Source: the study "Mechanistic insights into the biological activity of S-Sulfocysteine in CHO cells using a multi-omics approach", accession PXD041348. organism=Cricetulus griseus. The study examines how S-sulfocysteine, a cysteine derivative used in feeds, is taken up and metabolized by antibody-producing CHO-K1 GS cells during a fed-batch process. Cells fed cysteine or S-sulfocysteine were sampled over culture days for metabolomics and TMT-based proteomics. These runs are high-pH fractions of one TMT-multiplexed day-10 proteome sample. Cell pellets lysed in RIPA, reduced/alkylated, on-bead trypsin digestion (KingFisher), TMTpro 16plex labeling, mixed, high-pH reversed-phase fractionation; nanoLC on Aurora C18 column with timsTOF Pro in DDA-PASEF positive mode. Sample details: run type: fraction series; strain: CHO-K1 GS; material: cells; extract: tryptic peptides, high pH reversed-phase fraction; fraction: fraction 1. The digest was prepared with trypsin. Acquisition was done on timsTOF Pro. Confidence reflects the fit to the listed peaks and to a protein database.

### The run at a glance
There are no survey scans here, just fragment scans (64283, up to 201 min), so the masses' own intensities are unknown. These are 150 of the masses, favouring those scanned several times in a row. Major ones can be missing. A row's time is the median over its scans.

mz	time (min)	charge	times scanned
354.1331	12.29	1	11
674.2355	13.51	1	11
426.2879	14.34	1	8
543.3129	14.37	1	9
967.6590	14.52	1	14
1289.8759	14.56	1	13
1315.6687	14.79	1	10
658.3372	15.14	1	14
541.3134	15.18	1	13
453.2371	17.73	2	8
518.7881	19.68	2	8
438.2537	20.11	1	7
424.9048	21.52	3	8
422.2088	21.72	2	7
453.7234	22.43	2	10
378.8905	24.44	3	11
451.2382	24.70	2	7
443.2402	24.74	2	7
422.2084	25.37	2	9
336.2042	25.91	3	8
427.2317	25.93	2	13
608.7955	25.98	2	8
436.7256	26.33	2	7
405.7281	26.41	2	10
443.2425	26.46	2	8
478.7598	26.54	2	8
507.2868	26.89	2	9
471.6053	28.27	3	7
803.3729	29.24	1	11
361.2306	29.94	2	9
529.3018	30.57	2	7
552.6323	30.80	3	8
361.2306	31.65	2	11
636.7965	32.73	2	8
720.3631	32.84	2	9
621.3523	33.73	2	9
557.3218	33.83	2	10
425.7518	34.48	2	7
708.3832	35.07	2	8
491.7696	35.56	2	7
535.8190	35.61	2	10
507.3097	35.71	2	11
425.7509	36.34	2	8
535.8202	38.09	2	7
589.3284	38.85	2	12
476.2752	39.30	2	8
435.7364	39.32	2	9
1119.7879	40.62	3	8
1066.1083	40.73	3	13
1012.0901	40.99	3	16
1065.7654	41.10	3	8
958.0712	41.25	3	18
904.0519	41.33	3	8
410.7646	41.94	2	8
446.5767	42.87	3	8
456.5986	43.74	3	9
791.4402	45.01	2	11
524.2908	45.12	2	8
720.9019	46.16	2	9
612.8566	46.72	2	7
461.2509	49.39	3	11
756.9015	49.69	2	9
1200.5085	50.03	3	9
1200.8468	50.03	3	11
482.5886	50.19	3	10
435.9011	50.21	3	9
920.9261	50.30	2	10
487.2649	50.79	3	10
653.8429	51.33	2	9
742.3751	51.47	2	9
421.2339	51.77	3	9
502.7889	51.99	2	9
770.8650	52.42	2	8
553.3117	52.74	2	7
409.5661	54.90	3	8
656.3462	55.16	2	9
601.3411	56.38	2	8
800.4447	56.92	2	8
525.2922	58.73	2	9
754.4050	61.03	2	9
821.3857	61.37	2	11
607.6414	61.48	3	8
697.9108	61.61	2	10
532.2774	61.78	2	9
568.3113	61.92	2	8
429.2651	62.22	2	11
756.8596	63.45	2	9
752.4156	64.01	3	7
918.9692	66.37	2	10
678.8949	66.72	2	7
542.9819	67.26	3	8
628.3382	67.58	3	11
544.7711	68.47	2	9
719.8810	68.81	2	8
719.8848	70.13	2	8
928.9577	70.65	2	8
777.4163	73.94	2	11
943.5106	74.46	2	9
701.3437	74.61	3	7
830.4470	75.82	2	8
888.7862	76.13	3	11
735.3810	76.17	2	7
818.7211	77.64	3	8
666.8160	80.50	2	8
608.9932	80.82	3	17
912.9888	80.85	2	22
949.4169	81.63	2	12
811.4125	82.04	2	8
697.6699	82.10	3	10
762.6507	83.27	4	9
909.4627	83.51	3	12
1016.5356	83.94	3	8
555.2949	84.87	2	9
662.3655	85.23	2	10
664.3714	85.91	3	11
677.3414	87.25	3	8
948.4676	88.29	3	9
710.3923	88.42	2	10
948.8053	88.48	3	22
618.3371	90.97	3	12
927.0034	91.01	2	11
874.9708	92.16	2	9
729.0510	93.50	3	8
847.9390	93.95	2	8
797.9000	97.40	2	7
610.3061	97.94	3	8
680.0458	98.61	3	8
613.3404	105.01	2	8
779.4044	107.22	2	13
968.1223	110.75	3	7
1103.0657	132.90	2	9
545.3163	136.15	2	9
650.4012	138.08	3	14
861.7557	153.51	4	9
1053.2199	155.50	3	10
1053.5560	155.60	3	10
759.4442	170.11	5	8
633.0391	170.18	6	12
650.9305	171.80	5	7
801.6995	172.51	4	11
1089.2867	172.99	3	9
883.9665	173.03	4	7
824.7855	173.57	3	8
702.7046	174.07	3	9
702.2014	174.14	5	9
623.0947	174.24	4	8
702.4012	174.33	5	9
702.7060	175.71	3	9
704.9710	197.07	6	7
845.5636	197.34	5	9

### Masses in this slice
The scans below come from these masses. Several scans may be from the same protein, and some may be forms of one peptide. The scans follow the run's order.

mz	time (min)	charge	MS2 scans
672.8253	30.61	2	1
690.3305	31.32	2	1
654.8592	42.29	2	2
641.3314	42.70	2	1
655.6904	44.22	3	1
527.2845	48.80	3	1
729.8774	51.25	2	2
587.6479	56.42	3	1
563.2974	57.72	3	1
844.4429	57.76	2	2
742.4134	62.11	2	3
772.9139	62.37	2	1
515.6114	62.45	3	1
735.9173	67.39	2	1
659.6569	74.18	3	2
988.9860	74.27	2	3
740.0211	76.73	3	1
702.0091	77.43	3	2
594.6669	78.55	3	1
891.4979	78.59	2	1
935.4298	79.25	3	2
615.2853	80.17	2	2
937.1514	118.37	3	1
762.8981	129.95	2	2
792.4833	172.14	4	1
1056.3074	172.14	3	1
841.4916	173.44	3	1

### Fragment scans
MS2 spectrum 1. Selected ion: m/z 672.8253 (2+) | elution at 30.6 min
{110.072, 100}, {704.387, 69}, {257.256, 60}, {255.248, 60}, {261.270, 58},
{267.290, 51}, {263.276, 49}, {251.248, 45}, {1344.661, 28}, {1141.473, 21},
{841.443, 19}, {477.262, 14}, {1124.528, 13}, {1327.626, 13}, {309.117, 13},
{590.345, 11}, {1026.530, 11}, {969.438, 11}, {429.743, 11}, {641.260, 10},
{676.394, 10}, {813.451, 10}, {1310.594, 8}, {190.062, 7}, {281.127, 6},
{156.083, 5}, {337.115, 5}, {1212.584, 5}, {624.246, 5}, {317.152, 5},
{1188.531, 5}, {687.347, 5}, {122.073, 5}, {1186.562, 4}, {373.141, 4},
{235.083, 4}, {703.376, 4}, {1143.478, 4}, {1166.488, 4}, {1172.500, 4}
Interpretation: [TMTpro]-GDLNHQGDAN
Match confidence: 0.99
Alternative assignments: none in contention
Annotated peaks:
641.260,y6
477.262,b2
590.345,b3
704.387,b4
841.443,b5
1026.530,b7
1212.584,b9
1124.528,b8-17
676.394,a4
813.451,a5
110.072,immonium H

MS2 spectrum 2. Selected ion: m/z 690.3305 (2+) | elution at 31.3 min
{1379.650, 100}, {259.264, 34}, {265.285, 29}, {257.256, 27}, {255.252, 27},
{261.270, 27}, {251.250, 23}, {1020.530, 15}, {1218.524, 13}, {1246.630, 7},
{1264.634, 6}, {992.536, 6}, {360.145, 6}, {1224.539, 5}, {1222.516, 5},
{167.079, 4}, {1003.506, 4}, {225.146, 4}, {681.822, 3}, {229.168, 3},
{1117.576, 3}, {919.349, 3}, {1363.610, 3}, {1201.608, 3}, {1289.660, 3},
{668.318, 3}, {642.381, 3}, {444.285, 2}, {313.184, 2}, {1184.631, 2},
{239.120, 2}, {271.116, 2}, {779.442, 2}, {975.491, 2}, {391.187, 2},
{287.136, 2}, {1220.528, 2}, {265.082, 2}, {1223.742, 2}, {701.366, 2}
Interpretation: [TMTpro]-RPC[Carbamidomethyl]STNPED
Match confidence: 0.90
Alternative assignments: none in contention
Annotated peaks:
360.145,y3
919.349,y8
1020.530,b6
1117.576,b7
1246.630,b8
701.366,b3-17
1003.506,b6-17
992.536,a6
681.822,prec-17(2+)

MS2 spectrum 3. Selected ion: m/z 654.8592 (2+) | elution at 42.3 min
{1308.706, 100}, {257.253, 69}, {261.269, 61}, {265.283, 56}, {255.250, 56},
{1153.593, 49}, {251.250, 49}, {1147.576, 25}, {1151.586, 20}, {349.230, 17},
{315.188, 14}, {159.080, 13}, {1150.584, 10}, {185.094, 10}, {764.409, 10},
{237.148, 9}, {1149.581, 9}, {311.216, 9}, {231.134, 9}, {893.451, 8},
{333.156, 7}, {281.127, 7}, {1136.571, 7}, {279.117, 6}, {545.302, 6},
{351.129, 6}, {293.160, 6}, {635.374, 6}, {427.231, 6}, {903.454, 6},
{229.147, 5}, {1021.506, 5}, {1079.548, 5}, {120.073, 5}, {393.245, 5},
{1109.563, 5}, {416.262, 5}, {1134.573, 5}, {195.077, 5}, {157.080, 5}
Interpretation: [TMTpro]-TTQEEQLR
Match confidence: 0.90
Alternative assignments: none in contention
Annotated peaks:
416.262,y3
545.302,y4
903.454,y7
635.374,b3
764.409,b4
893.451,b5
1021.506,b6
1308.706,prec

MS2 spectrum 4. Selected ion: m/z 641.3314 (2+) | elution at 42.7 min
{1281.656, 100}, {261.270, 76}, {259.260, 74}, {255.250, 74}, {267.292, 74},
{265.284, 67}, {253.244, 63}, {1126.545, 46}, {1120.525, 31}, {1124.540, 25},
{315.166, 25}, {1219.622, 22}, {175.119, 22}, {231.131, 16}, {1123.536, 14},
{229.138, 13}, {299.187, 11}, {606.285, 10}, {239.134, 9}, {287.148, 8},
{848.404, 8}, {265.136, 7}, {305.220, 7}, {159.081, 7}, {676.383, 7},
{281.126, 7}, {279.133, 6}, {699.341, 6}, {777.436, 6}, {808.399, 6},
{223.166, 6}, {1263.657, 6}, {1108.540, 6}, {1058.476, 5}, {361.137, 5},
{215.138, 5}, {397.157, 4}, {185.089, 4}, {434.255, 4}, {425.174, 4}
Interpretation: [TMTpro]-ELETSQDR
Match confidence: 0.90
Alternative assignments: none in contention
Annotated peaks:
175.119,y1
606.285,y5
848.404,y7
434.255,b1
676.383,b3
777.436,b4
1281.656,prec

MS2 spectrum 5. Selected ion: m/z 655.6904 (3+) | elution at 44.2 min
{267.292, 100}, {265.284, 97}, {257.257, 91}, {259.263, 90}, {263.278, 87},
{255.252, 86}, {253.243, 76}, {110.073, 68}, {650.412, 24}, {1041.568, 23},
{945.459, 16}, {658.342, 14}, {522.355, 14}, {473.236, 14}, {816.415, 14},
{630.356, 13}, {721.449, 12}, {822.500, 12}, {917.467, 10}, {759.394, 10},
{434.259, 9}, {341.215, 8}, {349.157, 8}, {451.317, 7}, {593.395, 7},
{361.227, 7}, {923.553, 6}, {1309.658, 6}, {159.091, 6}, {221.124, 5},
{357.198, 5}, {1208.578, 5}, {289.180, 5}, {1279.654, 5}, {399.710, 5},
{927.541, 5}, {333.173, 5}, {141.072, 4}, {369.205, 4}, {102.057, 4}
Interpretation: [TMTpro]-ESHTGEPTTAGAAK[TMTpro]
Match confidence: 0.99
Alternative assignments: none in contention
Annotated peaks:
451.317,y1
522.355,y2
593.395,y3
650.412,y4
721.449,y5
361.227,y5(2+)
822.500,y6
923.553,y7
434.259,b1
658.342,b3
759.394,b4
816.415,b5
945.459,b6
473.236,b6(2+)
399.710,b5-18(2+)
630.356,a3
917.467,a6
110.073,immonium H

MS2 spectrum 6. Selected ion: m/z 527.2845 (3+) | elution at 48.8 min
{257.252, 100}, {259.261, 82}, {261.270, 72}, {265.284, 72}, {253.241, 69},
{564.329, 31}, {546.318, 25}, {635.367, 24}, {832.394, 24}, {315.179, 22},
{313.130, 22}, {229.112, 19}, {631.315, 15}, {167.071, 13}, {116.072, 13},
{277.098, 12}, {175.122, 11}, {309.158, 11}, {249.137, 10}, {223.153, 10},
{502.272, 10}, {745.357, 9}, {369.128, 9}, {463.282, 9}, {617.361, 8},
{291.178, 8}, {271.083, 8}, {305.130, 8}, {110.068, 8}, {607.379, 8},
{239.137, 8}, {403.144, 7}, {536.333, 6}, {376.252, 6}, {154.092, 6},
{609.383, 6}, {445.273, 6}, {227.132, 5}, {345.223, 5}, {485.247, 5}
Interpretation: [TMTpro]-ASTALSNEQQAR
Match confidence: 0.99
Alternative assignments: none in contention
Annotated peaks:
502.272,y4
631.315,y5
745.357,y6
832.394,y7
376.252,b1
463.282,b2
564.329,b3
635.367,b4
485.247,y4-17
445.273,b2-18
546.318,b3-18
617.361,b4-18
536.333,a3

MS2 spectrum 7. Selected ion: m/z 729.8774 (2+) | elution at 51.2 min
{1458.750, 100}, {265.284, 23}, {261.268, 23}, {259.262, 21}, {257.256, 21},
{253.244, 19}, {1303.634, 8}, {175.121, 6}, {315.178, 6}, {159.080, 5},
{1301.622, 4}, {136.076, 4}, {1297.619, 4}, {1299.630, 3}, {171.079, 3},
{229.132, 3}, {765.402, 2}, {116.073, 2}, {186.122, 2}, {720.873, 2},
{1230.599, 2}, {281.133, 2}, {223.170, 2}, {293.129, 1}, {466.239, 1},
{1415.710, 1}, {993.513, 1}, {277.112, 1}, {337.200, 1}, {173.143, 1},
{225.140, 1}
Interpretation: [TMTpro]-TSASNVEQYR
Match confidence: 0.90
Alternative assignments: none in contention
Annotated peaks:
175.121,y1
466.239,y3
765.402,b5
993.513,b7
720.873,prec-18(2+)
1458.750,prec
136.076,immonium Y

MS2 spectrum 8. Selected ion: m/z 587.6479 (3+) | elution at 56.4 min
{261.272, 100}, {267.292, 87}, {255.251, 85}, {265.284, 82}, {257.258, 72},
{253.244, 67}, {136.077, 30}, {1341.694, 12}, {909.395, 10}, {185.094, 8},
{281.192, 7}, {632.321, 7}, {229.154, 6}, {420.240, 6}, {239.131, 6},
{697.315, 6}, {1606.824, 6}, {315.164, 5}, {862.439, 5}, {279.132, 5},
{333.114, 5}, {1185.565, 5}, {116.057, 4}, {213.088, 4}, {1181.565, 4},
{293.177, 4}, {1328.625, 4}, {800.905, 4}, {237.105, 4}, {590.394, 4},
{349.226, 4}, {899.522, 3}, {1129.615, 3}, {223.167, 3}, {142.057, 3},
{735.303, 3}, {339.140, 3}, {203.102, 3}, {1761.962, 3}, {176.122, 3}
Interpretation: [TMTpro]-DPDTEEYRK[TMTpro]
Match confidence: 0.90
Alternative assignments: none in contention
Annotated peaks:
899.522,y4
1129.615,y6
1341.694,y8
420.240,b1
632.321,b3
590.394,y2-17
136.077,immonium Y

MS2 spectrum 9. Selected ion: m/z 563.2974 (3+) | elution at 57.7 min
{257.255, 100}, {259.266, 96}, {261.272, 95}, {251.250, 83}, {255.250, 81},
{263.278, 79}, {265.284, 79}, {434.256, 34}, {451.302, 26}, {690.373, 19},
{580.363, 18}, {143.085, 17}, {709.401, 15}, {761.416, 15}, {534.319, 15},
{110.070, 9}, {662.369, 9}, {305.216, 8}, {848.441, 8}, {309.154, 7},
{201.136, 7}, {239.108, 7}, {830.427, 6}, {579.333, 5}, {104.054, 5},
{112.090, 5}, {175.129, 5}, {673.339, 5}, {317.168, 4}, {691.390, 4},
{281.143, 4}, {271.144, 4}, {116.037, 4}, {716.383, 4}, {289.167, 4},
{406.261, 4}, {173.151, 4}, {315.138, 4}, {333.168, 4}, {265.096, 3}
Interpretation: [TMTpro]-EQQASMEEK[TMTpro]
Match confidence: 0.99
Alternative assignments: none in contention
Annotated peaks:
580.363,y2
709.401,y3
434.256,b1
690.373,b3
761.416,b4
848.441,b5
691.390,y3-18
673.339,b3-17
830.427,b5-18
406.261,a1
534.319,a2
104.054,immonium M
305.216,intact tag

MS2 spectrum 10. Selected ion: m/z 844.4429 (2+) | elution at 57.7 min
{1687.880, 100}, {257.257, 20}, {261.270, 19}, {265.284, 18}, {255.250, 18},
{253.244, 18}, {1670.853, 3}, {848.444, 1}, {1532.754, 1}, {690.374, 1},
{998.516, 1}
Interpretation: [TMTpro]-EQQASMEEK[TMTpro]
Match confidence: 0.90
Alternative assignments: none in contention
Annotated peaks:
998.516,y6
690.374,b3
848.444,b5
1687.880,prec

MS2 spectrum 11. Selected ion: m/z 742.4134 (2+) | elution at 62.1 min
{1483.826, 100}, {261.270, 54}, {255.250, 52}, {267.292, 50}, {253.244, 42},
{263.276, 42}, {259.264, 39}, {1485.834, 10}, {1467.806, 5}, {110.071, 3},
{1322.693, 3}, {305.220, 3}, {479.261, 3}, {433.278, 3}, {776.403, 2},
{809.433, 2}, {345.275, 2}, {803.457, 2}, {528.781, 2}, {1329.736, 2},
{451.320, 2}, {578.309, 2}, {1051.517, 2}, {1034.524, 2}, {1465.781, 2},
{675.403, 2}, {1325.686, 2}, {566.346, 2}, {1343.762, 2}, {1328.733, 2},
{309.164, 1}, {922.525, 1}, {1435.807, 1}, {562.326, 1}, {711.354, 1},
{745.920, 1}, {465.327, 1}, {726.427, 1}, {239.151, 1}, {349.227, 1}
Interpretation: [TMTpro]-QELQDDK[TMTpro]
Match confidence: 0.90
Alternative assignments: none in contention
Annotated peaks:
451.320,y1
566.346,y2
809.433,y4
922.525,y5
433.278,b1
562.326,b2
675.403,b3
803.457,b4
1034.524,y6-17
1483.826,prec

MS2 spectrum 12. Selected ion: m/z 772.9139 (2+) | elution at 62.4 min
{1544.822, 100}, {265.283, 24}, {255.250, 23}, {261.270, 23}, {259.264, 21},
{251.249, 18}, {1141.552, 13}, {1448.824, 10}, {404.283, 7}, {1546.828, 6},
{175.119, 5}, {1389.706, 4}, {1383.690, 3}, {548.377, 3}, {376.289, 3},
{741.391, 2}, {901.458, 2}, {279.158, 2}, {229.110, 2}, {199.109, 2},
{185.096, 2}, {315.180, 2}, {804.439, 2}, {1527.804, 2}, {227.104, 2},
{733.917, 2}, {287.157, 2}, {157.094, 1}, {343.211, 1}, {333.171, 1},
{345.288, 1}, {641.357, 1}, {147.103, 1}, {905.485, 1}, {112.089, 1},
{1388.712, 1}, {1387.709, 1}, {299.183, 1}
Interpretation: [TMTpro]-VPSSETPEAAPR
Match confidence: 0.90
Alternative assignments: none in contention
Annotated peaks:
175.119,y1
343.211,y3
741.391,y7
1141.552,y11
404.283,b1
804.439,b5
905.485,b6
376.289,a1
1544.822,prec

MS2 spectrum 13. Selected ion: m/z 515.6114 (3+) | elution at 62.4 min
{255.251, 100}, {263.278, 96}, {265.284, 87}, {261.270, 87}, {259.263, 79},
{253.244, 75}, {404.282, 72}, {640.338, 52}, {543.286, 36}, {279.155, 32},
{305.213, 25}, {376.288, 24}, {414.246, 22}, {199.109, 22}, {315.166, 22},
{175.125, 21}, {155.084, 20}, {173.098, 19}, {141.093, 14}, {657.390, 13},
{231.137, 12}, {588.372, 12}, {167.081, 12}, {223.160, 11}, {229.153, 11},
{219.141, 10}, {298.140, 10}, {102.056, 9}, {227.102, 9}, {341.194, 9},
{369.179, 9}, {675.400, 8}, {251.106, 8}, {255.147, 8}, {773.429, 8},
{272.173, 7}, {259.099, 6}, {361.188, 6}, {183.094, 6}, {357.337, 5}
Interpretation: [TMTpro]-VPSSETPEAAPR
Match confidence: 0.99
Alternative assignments: none in contention
Annotated peaks:
272.173,y2
414.246,y4
543.286,y5
640.338,y6
404.282,b1
588.372,b3
675.400,b4
255.147,y2-17
657.390,b4-18
376.288,a1
298.140,int. PEA
369.179,int. PEAA
102.056,immonium E
305.213,intact tag

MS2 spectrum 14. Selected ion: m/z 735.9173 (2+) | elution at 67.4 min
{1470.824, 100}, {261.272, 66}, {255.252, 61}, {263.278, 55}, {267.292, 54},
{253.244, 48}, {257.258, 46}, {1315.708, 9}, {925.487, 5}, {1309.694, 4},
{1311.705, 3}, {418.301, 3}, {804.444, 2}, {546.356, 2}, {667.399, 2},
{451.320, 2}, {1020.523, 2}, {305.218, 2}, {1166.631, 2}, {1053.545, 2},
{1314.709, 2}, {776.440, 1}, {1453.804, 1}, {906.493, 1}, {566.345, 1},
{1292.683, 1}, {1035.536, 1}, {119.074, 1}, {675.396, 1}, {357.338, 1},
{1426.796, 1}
Interpretation: [TMTpro]-LQEETDK[TMTpro]
Match confidence: 0.90
Alternative assignments: none in contention
Annotated peaks:
451.320,y1
566.345,y2
667.399,y3
925.487,y5
1053.545,y6
418.301,b1
546.356,b2
675.396,b3
804.444,b4
1020.523,b6
1035.536,y6-18
305.218,intact tag

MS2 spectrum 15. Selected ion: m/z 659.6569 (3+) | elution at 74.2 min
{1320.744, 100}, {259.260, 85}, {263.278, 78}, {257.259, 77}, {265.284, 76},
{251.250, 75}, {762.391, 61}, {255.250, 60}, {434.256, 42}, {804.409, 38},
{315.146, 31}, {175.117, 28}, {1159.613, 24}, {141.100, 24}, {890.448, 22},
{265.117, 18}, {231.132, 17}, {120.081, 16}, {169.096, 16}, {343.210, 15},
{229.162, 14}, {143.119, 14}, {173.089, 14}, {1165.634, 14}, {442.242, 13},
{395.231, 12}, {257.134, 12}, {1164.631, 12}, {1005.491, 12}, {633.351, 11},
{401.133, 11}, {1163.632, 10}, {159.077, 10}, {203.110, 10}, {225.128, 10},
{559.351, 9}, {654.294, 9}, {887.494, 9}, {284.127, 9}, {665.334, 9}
Interpretation: [TMTpro]-EPASDPADGAPQASGFR
Match confidence: 0.90
Alternative assignments: none in contention
Annotated peaks:
175.117,y1
665.334,y6
762.391,y7
890.448,y9
1005.491,y10
434.256,b1
804.409,b5
120.081,immonium F

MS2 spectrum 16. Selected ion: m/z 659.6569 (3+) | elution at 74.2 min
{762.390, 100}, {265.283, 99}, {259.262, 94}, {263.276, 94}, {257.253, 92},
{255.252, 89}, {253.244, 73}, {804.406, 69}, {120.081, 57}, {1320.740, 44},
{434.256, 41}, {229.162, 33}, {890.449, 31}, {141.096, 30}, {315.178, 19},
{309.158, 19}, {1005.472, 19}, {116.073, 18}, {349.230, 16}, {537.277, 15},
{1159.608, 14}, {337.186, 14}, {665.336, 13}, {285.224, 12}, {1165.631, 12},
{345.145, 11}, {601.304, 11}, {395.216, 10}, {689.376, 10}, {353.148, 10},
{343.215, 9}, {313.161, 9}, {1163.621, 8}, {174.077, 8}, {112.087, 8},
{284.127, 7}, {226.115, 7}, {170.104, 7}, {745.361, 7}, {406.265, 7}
Same precursor as scan 15 and at about the same time. The peaks in common include that scan's b1, b5, y6, y7, y9 and y10.
Interpretation: [TMTpro]-EPASDPADGAPQASGFR
Match confidence: 0.99
Alternative assignments: none in contention
Annotated peaks:
537.277,y5
665.336,y6
762.390,y7
890.449,y9
1005.472,y10
434.256,b1
689.376,b4
804.406,b5
745.361,y7-17
406.265,a1
112.087,immonium R-17
120.081,immonium F

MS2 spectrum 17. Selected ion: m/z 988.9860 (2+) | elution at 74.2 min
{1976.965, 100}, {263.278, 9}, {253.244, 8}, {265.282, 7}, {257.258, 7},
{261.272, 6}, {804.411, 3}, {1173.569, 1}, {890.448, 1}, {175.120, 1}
The same neutral mass as scan 15, at another charge and at about the same time. Recurring here: that scan's b5, y1 and y9.
Interpretation: [TMTpro]-EPASDPADGAPQASGFR
Match confidence: 0.60
Alternative assignments: other - 0.40
Annotated peaks:
175.120,y1
890.448,y9
1173.569,y12
804.411,b5
1976.965,prec

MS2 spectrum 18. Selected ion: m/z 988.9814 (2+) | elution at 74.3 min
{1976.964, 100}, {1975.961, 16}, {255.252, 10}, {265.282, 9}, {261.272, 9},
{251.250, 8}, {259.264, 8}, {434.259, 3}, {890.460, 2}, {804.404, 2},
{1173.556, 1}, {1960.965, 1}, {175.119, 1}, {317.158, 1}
The same neutral mass as scan 15, at another charge and at about the same time. Recurring here: scan 15's b1, b5, y1 and y9.
Interpretation: [TMTpro]-EPASDPADGAPQASGFR
Match confidence: 0.90
Alternative assignments: none in contention
Annotated peaks:
175.119,y1
890.460,y9
1173.556,y12
434.259,b1
804.404,b5
1976.964,prec

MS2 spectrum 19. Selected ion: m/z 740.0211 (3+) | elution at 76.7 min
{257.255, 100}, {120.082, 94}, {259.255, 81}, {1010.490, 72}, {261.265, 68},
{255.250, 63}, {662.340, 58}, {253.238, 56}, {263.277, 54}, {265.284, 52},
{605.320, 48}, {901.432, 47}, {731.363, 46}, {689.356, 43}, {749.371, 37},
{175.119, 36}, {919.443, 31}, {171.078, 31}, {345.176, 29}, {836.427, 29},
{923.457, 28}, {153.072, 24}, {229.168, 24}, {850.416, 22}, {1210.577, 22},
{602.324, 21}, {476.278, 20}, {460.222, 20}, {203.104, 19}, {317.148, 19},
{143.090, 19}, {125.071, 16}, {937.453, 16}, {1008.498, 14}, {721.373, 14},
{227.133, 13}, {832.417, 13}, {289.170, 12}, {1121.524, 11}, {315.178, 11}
Interpretation: [TMTpro]-NGEGSTSAAESSFSQEVAR
Match confidence: 0.99
Alternative assignments: none in contention
Annotated peaks:
175.119,y1
602.324,y5
689.356,y6
836.427,y7
923.457,y8
1010.490,y9
1210.577,y11
476.278,b2
605.320,b3
662.340,b4
749.371,b5
850.416,b6
937.453,b7
1008.498,b8
1121.524,y10-18
731.363,b5-18
832.417,b6-18
919.443,b7-18
120.082,immonium F

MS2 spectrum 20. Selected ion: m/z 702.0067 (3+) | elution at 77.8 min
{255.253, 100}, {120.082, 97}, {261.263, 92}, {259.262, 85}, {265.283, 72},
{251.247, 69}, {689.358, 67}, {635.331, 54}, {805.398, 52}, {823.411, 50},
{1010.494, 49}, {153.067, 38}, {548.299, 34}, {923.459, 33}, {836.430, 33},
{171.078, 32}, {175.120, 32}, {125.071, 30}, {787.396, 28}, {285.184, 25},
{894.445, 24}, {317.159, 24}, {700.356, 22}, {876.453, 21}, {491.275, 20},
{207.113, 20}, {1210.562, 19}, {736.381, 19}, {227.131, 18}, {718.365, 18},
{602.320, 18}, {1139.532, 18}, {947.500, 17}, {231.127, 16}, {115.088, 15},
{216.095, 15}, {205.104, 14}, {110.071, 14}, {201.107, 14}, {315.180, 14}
Against scan 19, this peptide measures about 114.04 Da lighter. The peaks in common include scan 19's y1, y5, y6, y7, y8, y9 and y11. Moved by the same mass: scan 19's b3 to 491.275 (b2 here), b4 to 548.299 (b3 here), b5 to 635.331 (b4 here), b6 to 736.381 (b5 here), b7 to 823.411 (b6 here).
Interpretation: [TMTpro]-GEGSTSAAESSFSQEVAR
Match confidence: 0.99
Alternative assignments: none in contention
Annotated peaks:
175.120,y1
602.320,y5
689.358,y6
836.430,y7
923.459,y8
1010.494,y9
1139.532,y10
1210.562,y11
491.275,b2
548.299,b3
635.331,b4
736.381,b5
823.411,b6
894.445,b7
718.365,b5-18
805.398,b6-18
876.453,b7-18
120.082,immonium F

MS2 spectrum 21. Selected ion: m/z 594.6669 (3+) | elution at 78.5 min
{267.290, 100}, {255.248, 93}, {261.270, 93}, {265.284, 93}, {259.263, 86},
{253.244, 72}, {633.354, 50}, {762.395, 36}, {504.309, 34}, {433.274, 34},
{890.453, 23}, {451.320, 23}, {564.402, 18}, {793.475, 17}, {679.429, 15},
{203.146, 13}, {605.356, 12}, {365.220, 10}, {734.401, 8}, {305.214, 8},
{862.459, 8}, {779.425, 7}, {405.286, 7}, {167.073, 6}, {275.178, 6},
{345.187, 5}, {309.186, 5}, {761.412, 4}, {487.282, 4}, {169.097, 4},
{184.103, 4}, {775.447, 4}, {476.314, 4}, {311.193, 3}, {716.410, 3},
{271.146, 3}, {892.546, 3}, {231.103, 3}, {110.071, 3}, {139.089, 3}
Interpretation: [TMTpro]-QAEEQVNDLK[TMTpro]
Match confidence: 0.99
Alternative assignments: none in contention
Annotated peaks:
451.320,y1
564.402,y2
679.429,y3
793.475,y4
892.546,y5
433.274,b1
504.309,b2
633.354,b3
762.395,b4
890.453,b5
487.282,b2-17
476.314,a2
605.356,a3
734.401,a4
862.459,a5
305.214,intact tag

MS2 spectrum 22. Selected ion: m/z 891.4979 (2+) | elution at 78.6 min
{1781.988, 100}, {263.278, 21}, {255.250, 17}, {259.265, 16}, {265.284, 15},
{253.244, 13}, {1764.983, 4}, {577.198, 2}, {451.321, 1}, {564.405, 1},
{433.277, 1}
Same neutral mass as scan 21, at another charge and at about the same time. Shared peaks include scan 21's b1, y1 and y2.
Interpretation: [TMTpro]-QAEEQVNDLK[TMTpro]
Match confidence: 0.90
Alternative assignments: none in contention
Annotated peaks:
451.321,y1
564.405,y2
433.277,b1
1781.988,prec

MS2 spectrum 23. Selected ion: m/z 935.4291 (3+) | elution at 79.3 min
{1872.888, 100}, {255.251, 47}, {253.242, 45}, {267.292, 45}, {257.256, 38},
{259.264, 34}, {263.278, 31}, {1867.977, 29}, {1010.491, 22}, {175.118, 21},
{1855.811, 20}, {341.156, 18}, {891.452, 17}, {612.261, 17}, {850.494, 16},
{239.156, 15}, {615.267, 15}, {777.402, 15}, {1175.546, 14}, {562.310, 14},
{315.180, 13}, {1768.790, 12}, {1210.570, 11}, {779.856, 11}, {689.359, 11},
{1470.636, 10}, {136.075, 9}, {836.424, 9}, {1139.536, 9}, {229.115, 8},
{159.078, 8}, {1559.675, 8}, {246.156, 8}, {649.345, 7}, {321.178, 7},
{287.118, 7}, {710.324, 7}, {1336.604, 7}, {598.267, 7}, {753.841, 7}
Relative to scan 19, this peptide measures about 586.22 Da heavier. Recurring here: scan 19's y1, y6, y7, y9 and y11.
Interpretation: [TMTpro]-AADSQNNGEGSTSAAESSFSQEVAR
Match confidence: 0.90
Alternative assignments: none in contention
Annotated peaks:
175.118,y1
246.156,y2
689.359,y6
836.424,y7
1010.491,y9
1139.536,y10
1210.570,y11
562.310,b3
649.345,b4
777.402,b5
891.452,b6

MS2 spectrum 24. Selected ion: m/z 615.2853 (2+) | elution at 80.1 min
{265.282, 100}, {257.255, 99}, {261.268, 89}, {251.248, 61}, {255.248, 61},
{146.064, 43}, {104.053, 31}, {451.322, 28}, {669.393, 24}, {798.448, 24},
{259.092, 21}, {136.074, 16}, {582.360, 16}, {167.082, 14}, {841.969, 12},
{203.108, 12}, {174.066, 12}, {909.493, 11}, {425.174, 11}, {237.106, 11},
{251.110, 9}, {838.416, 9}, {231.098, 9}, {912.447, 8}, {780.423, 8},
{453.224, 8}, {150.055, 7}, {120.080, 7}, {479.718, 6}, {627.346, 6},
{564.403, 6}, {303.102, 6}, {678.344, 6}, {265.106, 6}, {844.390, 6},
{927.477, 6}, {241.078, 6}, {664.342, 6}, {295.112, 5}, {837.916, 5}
Interpretation: [Acetyl]-MEEESMK[TMTpro]
Match confidence: 0.99
Alternative assignments: none in contention
Annotated peaks:
451.322,y1
582.360,y2
669.393,y3
798.448,y4
927.477,y5
303.102,b2
780.423,y4-18
146.064,a1
104.053,immonium M

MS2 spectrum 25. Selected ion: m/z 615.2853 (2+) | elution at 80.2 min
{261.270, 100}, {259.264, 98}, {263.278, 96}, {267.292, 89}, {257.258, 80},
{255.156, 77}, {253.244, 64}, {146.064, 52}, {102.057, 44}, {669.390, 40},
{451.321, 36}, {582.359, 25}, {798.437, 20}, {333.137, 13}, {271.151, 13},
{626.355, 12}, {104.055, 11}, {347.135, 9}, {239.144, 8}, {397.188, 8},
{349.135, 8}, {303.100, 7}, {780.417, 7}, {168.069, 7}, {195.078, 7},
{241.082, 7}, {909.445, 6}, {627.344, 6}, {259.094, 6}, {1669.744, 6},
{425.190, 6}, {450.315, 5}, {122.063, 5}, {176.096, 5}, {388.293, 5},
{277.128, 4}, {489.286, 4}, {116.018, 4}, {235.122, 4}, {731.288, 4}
Same precursor as scan 24 and at about the same time. Recurring here: scan 24's b2, y1, y2, y3 and y4.
Interpretation: [Acetyl]-MEEESMK[TMTpro]
Match confidence: 0.99
Alternative assignments: none in contention
Annotated peaks:
451.321,y1
582.359,y2
669.390,y3
798.437,y4
303.100,b2
780.417,y4-18
146.064,a1

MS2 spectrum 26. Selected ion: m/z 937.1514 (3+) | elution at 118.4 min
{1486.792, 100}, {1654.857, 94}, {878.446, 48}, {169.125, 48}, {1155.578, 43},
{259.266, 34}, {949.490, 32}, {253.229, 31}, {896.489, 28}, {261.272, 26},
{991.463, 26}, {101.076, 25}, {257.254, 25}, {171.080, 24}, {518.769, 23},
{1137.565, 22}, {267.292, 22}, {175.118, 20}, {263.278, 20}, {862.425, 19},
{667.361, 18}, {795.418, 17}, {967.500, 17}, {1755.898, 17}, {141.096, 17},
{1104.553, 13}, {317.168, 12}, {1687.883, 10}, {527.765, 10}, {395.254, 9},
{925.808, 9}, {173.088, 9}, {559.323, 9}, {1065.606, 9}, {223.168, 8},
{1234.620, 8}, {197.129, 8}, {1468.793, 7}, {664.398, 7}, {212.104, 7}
Interpretation: [TMTpro]-SSTSQTASTPAPVSVIESTDAIEAR
Match confidence: 0.90
Alternative assignments: none in contention
Annotated peaks:
175.118,y1
559.323,y5
862.425,y8
991.463,y9
1104.553,y10
1486.792,y14
1654.857,y16
1755.898,y17
878.446,y17(2+)
667.361,b4
795.418,b5
967.500,b7
1155.578,b9
1468.793,y14-18
949.490,b7-18
1137.565,b9-18
1234.620,b10-18
1687.883,b15-18
197.129,int. PV

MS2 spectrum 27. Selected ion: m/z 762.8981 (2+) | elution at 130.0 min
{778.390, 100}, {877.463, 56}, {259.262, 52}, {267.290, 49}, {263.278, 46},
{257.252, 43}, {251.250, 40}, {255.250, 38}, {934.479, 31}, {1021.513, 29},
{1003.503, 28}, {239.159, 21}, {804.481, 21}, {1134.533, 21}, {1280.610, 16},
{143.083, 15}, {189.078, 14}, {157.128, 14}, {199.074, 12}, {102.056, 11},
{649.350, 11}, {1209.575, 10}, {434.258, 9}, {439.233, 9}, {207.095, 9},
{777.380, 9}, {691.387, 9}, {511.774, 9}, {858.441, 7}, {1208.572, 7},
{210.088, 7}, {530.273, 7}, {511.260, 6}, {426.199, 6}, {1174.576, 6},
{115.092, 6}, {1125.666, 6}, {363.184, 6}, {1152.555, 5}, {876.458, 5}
Interpretation: unknown

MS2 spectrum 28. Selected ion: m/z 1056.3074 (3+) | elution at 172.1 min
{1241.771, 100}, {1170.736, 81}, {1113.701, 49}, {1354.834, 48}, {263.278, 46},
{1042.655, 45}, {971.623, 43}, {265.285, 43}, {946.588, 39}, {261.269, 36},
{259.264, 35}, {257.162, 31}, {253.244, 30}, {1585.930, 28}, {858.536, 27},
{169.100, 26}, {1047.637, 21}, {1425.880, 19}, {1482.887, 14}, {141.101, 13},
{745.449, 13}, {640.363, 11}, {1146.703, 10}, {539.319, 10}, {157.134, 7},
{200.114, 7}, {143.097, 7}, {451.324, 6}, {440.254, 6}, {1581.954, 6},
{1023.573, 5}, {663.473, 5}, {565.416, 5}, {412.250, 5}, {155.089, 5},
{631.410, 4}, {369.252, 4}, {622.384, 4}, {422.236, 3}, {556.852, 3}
Interpretation: [TMTpro]-VGGINLLAAGAIAGVPAASLVTPADVIK[TMTpro]
Match confidence: 0.99
Alternative assignments: none in contention
Annotated peaks:
451.324,y1
663.473,y3
946.588,y6
1047.637,y7
1146.703,y8
1585.930,y13
631.410,b4
745.449,b5
858.536,b6
971.623,b7
1042.655,b8
1113.701,b9
1170.736,b10
1241.771,b11
1354.834,b12
1425.880,b13
1482.887,b14
1581.954,b15
369.252,int. LLAA
539.319,int. PAASLV

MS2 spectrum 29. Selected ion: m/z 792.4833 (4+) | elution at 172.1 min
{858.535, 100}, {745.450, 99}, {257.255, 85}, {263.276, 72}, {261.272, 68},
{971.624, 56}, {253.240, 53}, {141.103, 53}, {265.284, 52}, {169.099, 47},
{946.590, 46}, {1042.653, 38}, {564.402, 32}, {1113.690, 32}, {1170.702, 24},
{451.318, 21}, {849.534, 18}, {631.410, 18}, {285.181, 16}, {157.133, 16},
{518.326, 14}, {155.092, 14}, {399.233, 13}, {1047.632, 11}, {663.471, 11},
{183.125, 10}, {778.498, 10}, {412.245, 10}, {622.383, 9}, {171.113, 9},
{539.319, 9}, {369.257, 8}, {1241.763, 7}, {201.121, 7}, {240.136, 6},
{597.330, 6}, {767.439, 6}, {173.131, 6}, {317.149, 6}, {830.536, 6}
Same neutral mass as scan 28, at another charge and at about the same time. Shared peaks include that scan's b7, b8, b9, b11, y1, y3, y6 and y7.
Interpretation: [TMTpro]-VGGINLLAAGAIAGVPAASLVTPADVIK[TMTpro]
Match confidence: 0.99
Alternative assignments: none in contention
Annotated peaks:
451.318,y1
564.402,y2
663.471,y3
778.498,y4
849.534,y5
946.590,y6
1047.632,y7
518.326,b3
631.410,b4
745.450,b5
858.535,b6
971.624,b7
1042.653,b8
1113.690,b9
1170.702,b10
1241.763,b11
830.536,a6
171.113,int. GI
201.121,int. SL
240.136,int. PAA
539.319,int. PAASLV

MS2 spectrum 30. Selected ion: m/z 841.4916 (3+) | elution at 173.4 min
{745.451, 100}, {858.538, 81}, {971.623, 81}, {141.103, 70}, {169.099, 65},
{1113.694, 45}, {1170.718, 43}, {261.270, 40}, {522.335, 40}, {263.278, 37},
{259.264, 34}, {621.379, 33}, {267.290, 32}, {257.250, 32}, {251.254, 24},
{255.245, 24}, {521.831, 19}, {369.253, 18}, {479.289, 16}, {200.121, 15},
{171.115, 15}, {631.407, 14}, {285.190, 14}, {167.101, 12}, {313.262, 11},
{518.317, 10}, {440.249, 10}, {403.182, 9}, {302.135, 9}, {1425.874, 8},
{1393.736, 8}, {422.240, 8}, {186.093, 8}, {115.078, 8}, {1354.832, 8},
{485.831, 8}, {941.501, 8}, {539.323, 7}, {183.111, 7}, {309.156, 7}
Relative to scan 28, this peptide measures about 644.45 Da lighter. Recurring here: scan 28's b4, b5, b6, b7, b9, b10, b12 and b13. Moved by the same mass: scan 28's y6 to 302.135 (y3 here), y7 to 403.182 (y4 here), y13 to 941.501 (y10 here).
Interpretation: [TMTpro]-VGGINLLAAGAIAGVPAASLVTPAD
Match confidence: 0.99
Alternative assignments: none in contention
Annotated peaks:
302.135,y3
403.182,y4
941.501,y10
631.407,b4
745.451,b5
858.538,b6
971.623,b7
1113.694,b9
1170.718,b10
1354.832,b12
1425.874,b13
141.103,int. PA-28
169.099,int. PA
440.249,int. PAASL

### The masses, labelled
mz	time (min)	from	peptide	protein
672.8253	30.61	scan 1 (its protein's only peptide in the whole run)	[TMTpro]-GDLNHQGDAN	Aspscr1 (rests on one peptide)
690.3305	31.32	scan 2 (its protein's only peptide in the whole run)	[TMTpro]-RPC[Carbamidomethyl]STNPED	P4ha3 (rests on one peptide)
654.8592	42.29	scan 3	[TMTpro]-TTQEEQLR	Tpr
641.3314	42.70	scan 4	[TMTpro]-ELETSQDR	Tpr
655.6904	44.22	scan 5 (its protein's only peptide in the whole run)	[TMTpro]-ESHTGEPTTAGAAK[TMTpro]	Bcl2l13 (rests on one peptide)
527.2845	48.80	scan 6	[TMTpro]-ASTALSNEQQAR	Tpr
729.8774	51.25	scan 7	[TMTpro]-TSASNVEQYR	Tpr
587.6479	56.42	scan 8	[TMTpro]-DPDTEEYRK[TMTpro]	Tpr
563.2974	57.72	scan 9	[TMTpro]-EQQASMEEK[TMTpro]	Tpr
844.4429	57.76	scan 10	[TMTpro]-EQQASMEEK[TMTpro]	Tpr
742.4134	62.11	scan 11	[TMTpro]-QELQDDK[TMTpro]	Tpr
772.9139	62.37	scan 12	[TMTpro]-VPSSETPEAAPR	Plekho2
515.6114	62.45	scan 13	[TMTpro]-VPSSETPEAAPR	Plekho2
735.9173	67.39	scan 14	[TMTpro]-LQEETDK[TMTpro]	Tpr
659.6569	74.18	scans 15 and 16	[TMTpro]-EPASDPADGAPQASGFR	Tpr
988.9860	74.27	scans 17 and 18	[TMTpro]-EPASDPADGAPQASGFR	Tpr
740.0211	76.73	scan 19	[TMTpro]-NGEGSTSAAESSFSQEVAR	Tpr
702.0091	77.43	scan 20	[TMTpro]-GEGSTSAAESSFSQEVAR	Tpr
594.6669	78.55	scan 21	[TMTpro]-QAEEQVNDLK[TMTpro]	Tpr
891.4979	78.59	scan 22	[TMTpro]-QAEEQVNDLK[TMTpro]	Tpr
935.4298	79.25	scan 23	[TMTpro]-AADSQNNGEGSTSAAESSFSQEVAR	Tpr
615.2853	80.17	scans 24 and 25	[Acetyl]-MEEESMK[TMTpro]	Plekho2
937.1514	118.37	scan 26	[TMTpro]-SSTSQTASTPAPVSVIESTDAIEAR	Tpr
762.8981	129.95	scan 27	unlabelled	-
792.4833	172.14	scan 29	[TMTpro]-VGGINLLAAGAIAGVPAASLVTPADVIK[TMTpro]	Slc25a12
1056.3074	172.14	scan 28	[TMTpro]-VGGINLLAAGAIAGVPAASLVTPADVIK[TMTpro]	Slc25a12
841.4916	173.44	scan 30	[TMTpro]-VGGINLLAAGAIAGVPAASLVTPAD	Slc25a12

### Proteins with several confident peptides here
- Scans 3, 4, 6, 7, 8, 9, 10, 11, 14, 15, 16, 18, 19, 20, 21, 22, 23 and 26: 14 peptides of Nucleoprotein TPR (Tpr, A0A8C2MUJ2). These scans cover residues 35-51, 168-175, 336-344, 538-544, 715-739, 1013-1022, 1027-1036, 1086-1092, 1124-1135, 1418-1426, 1606-1613 and 2099-2123 of its 2431 residues. Scan 17 may belong here too.
- Scans 12, 13, 24 and 25: 2 peptides of Pleckstrin homology domain containing, family O member 2 (Plekho2, A0A3L7HVZ0). These scans cover residues 1-7 and 293-304 of its 499 residues.
- Scans 28, 29 and 30: 2 peptides of Calcium-binding mitochondrial carrier protein Aralar1 isoform X2 (Slc25a12, A0A8C2LM56). These scans cover residues 516-543 of its 679 residues.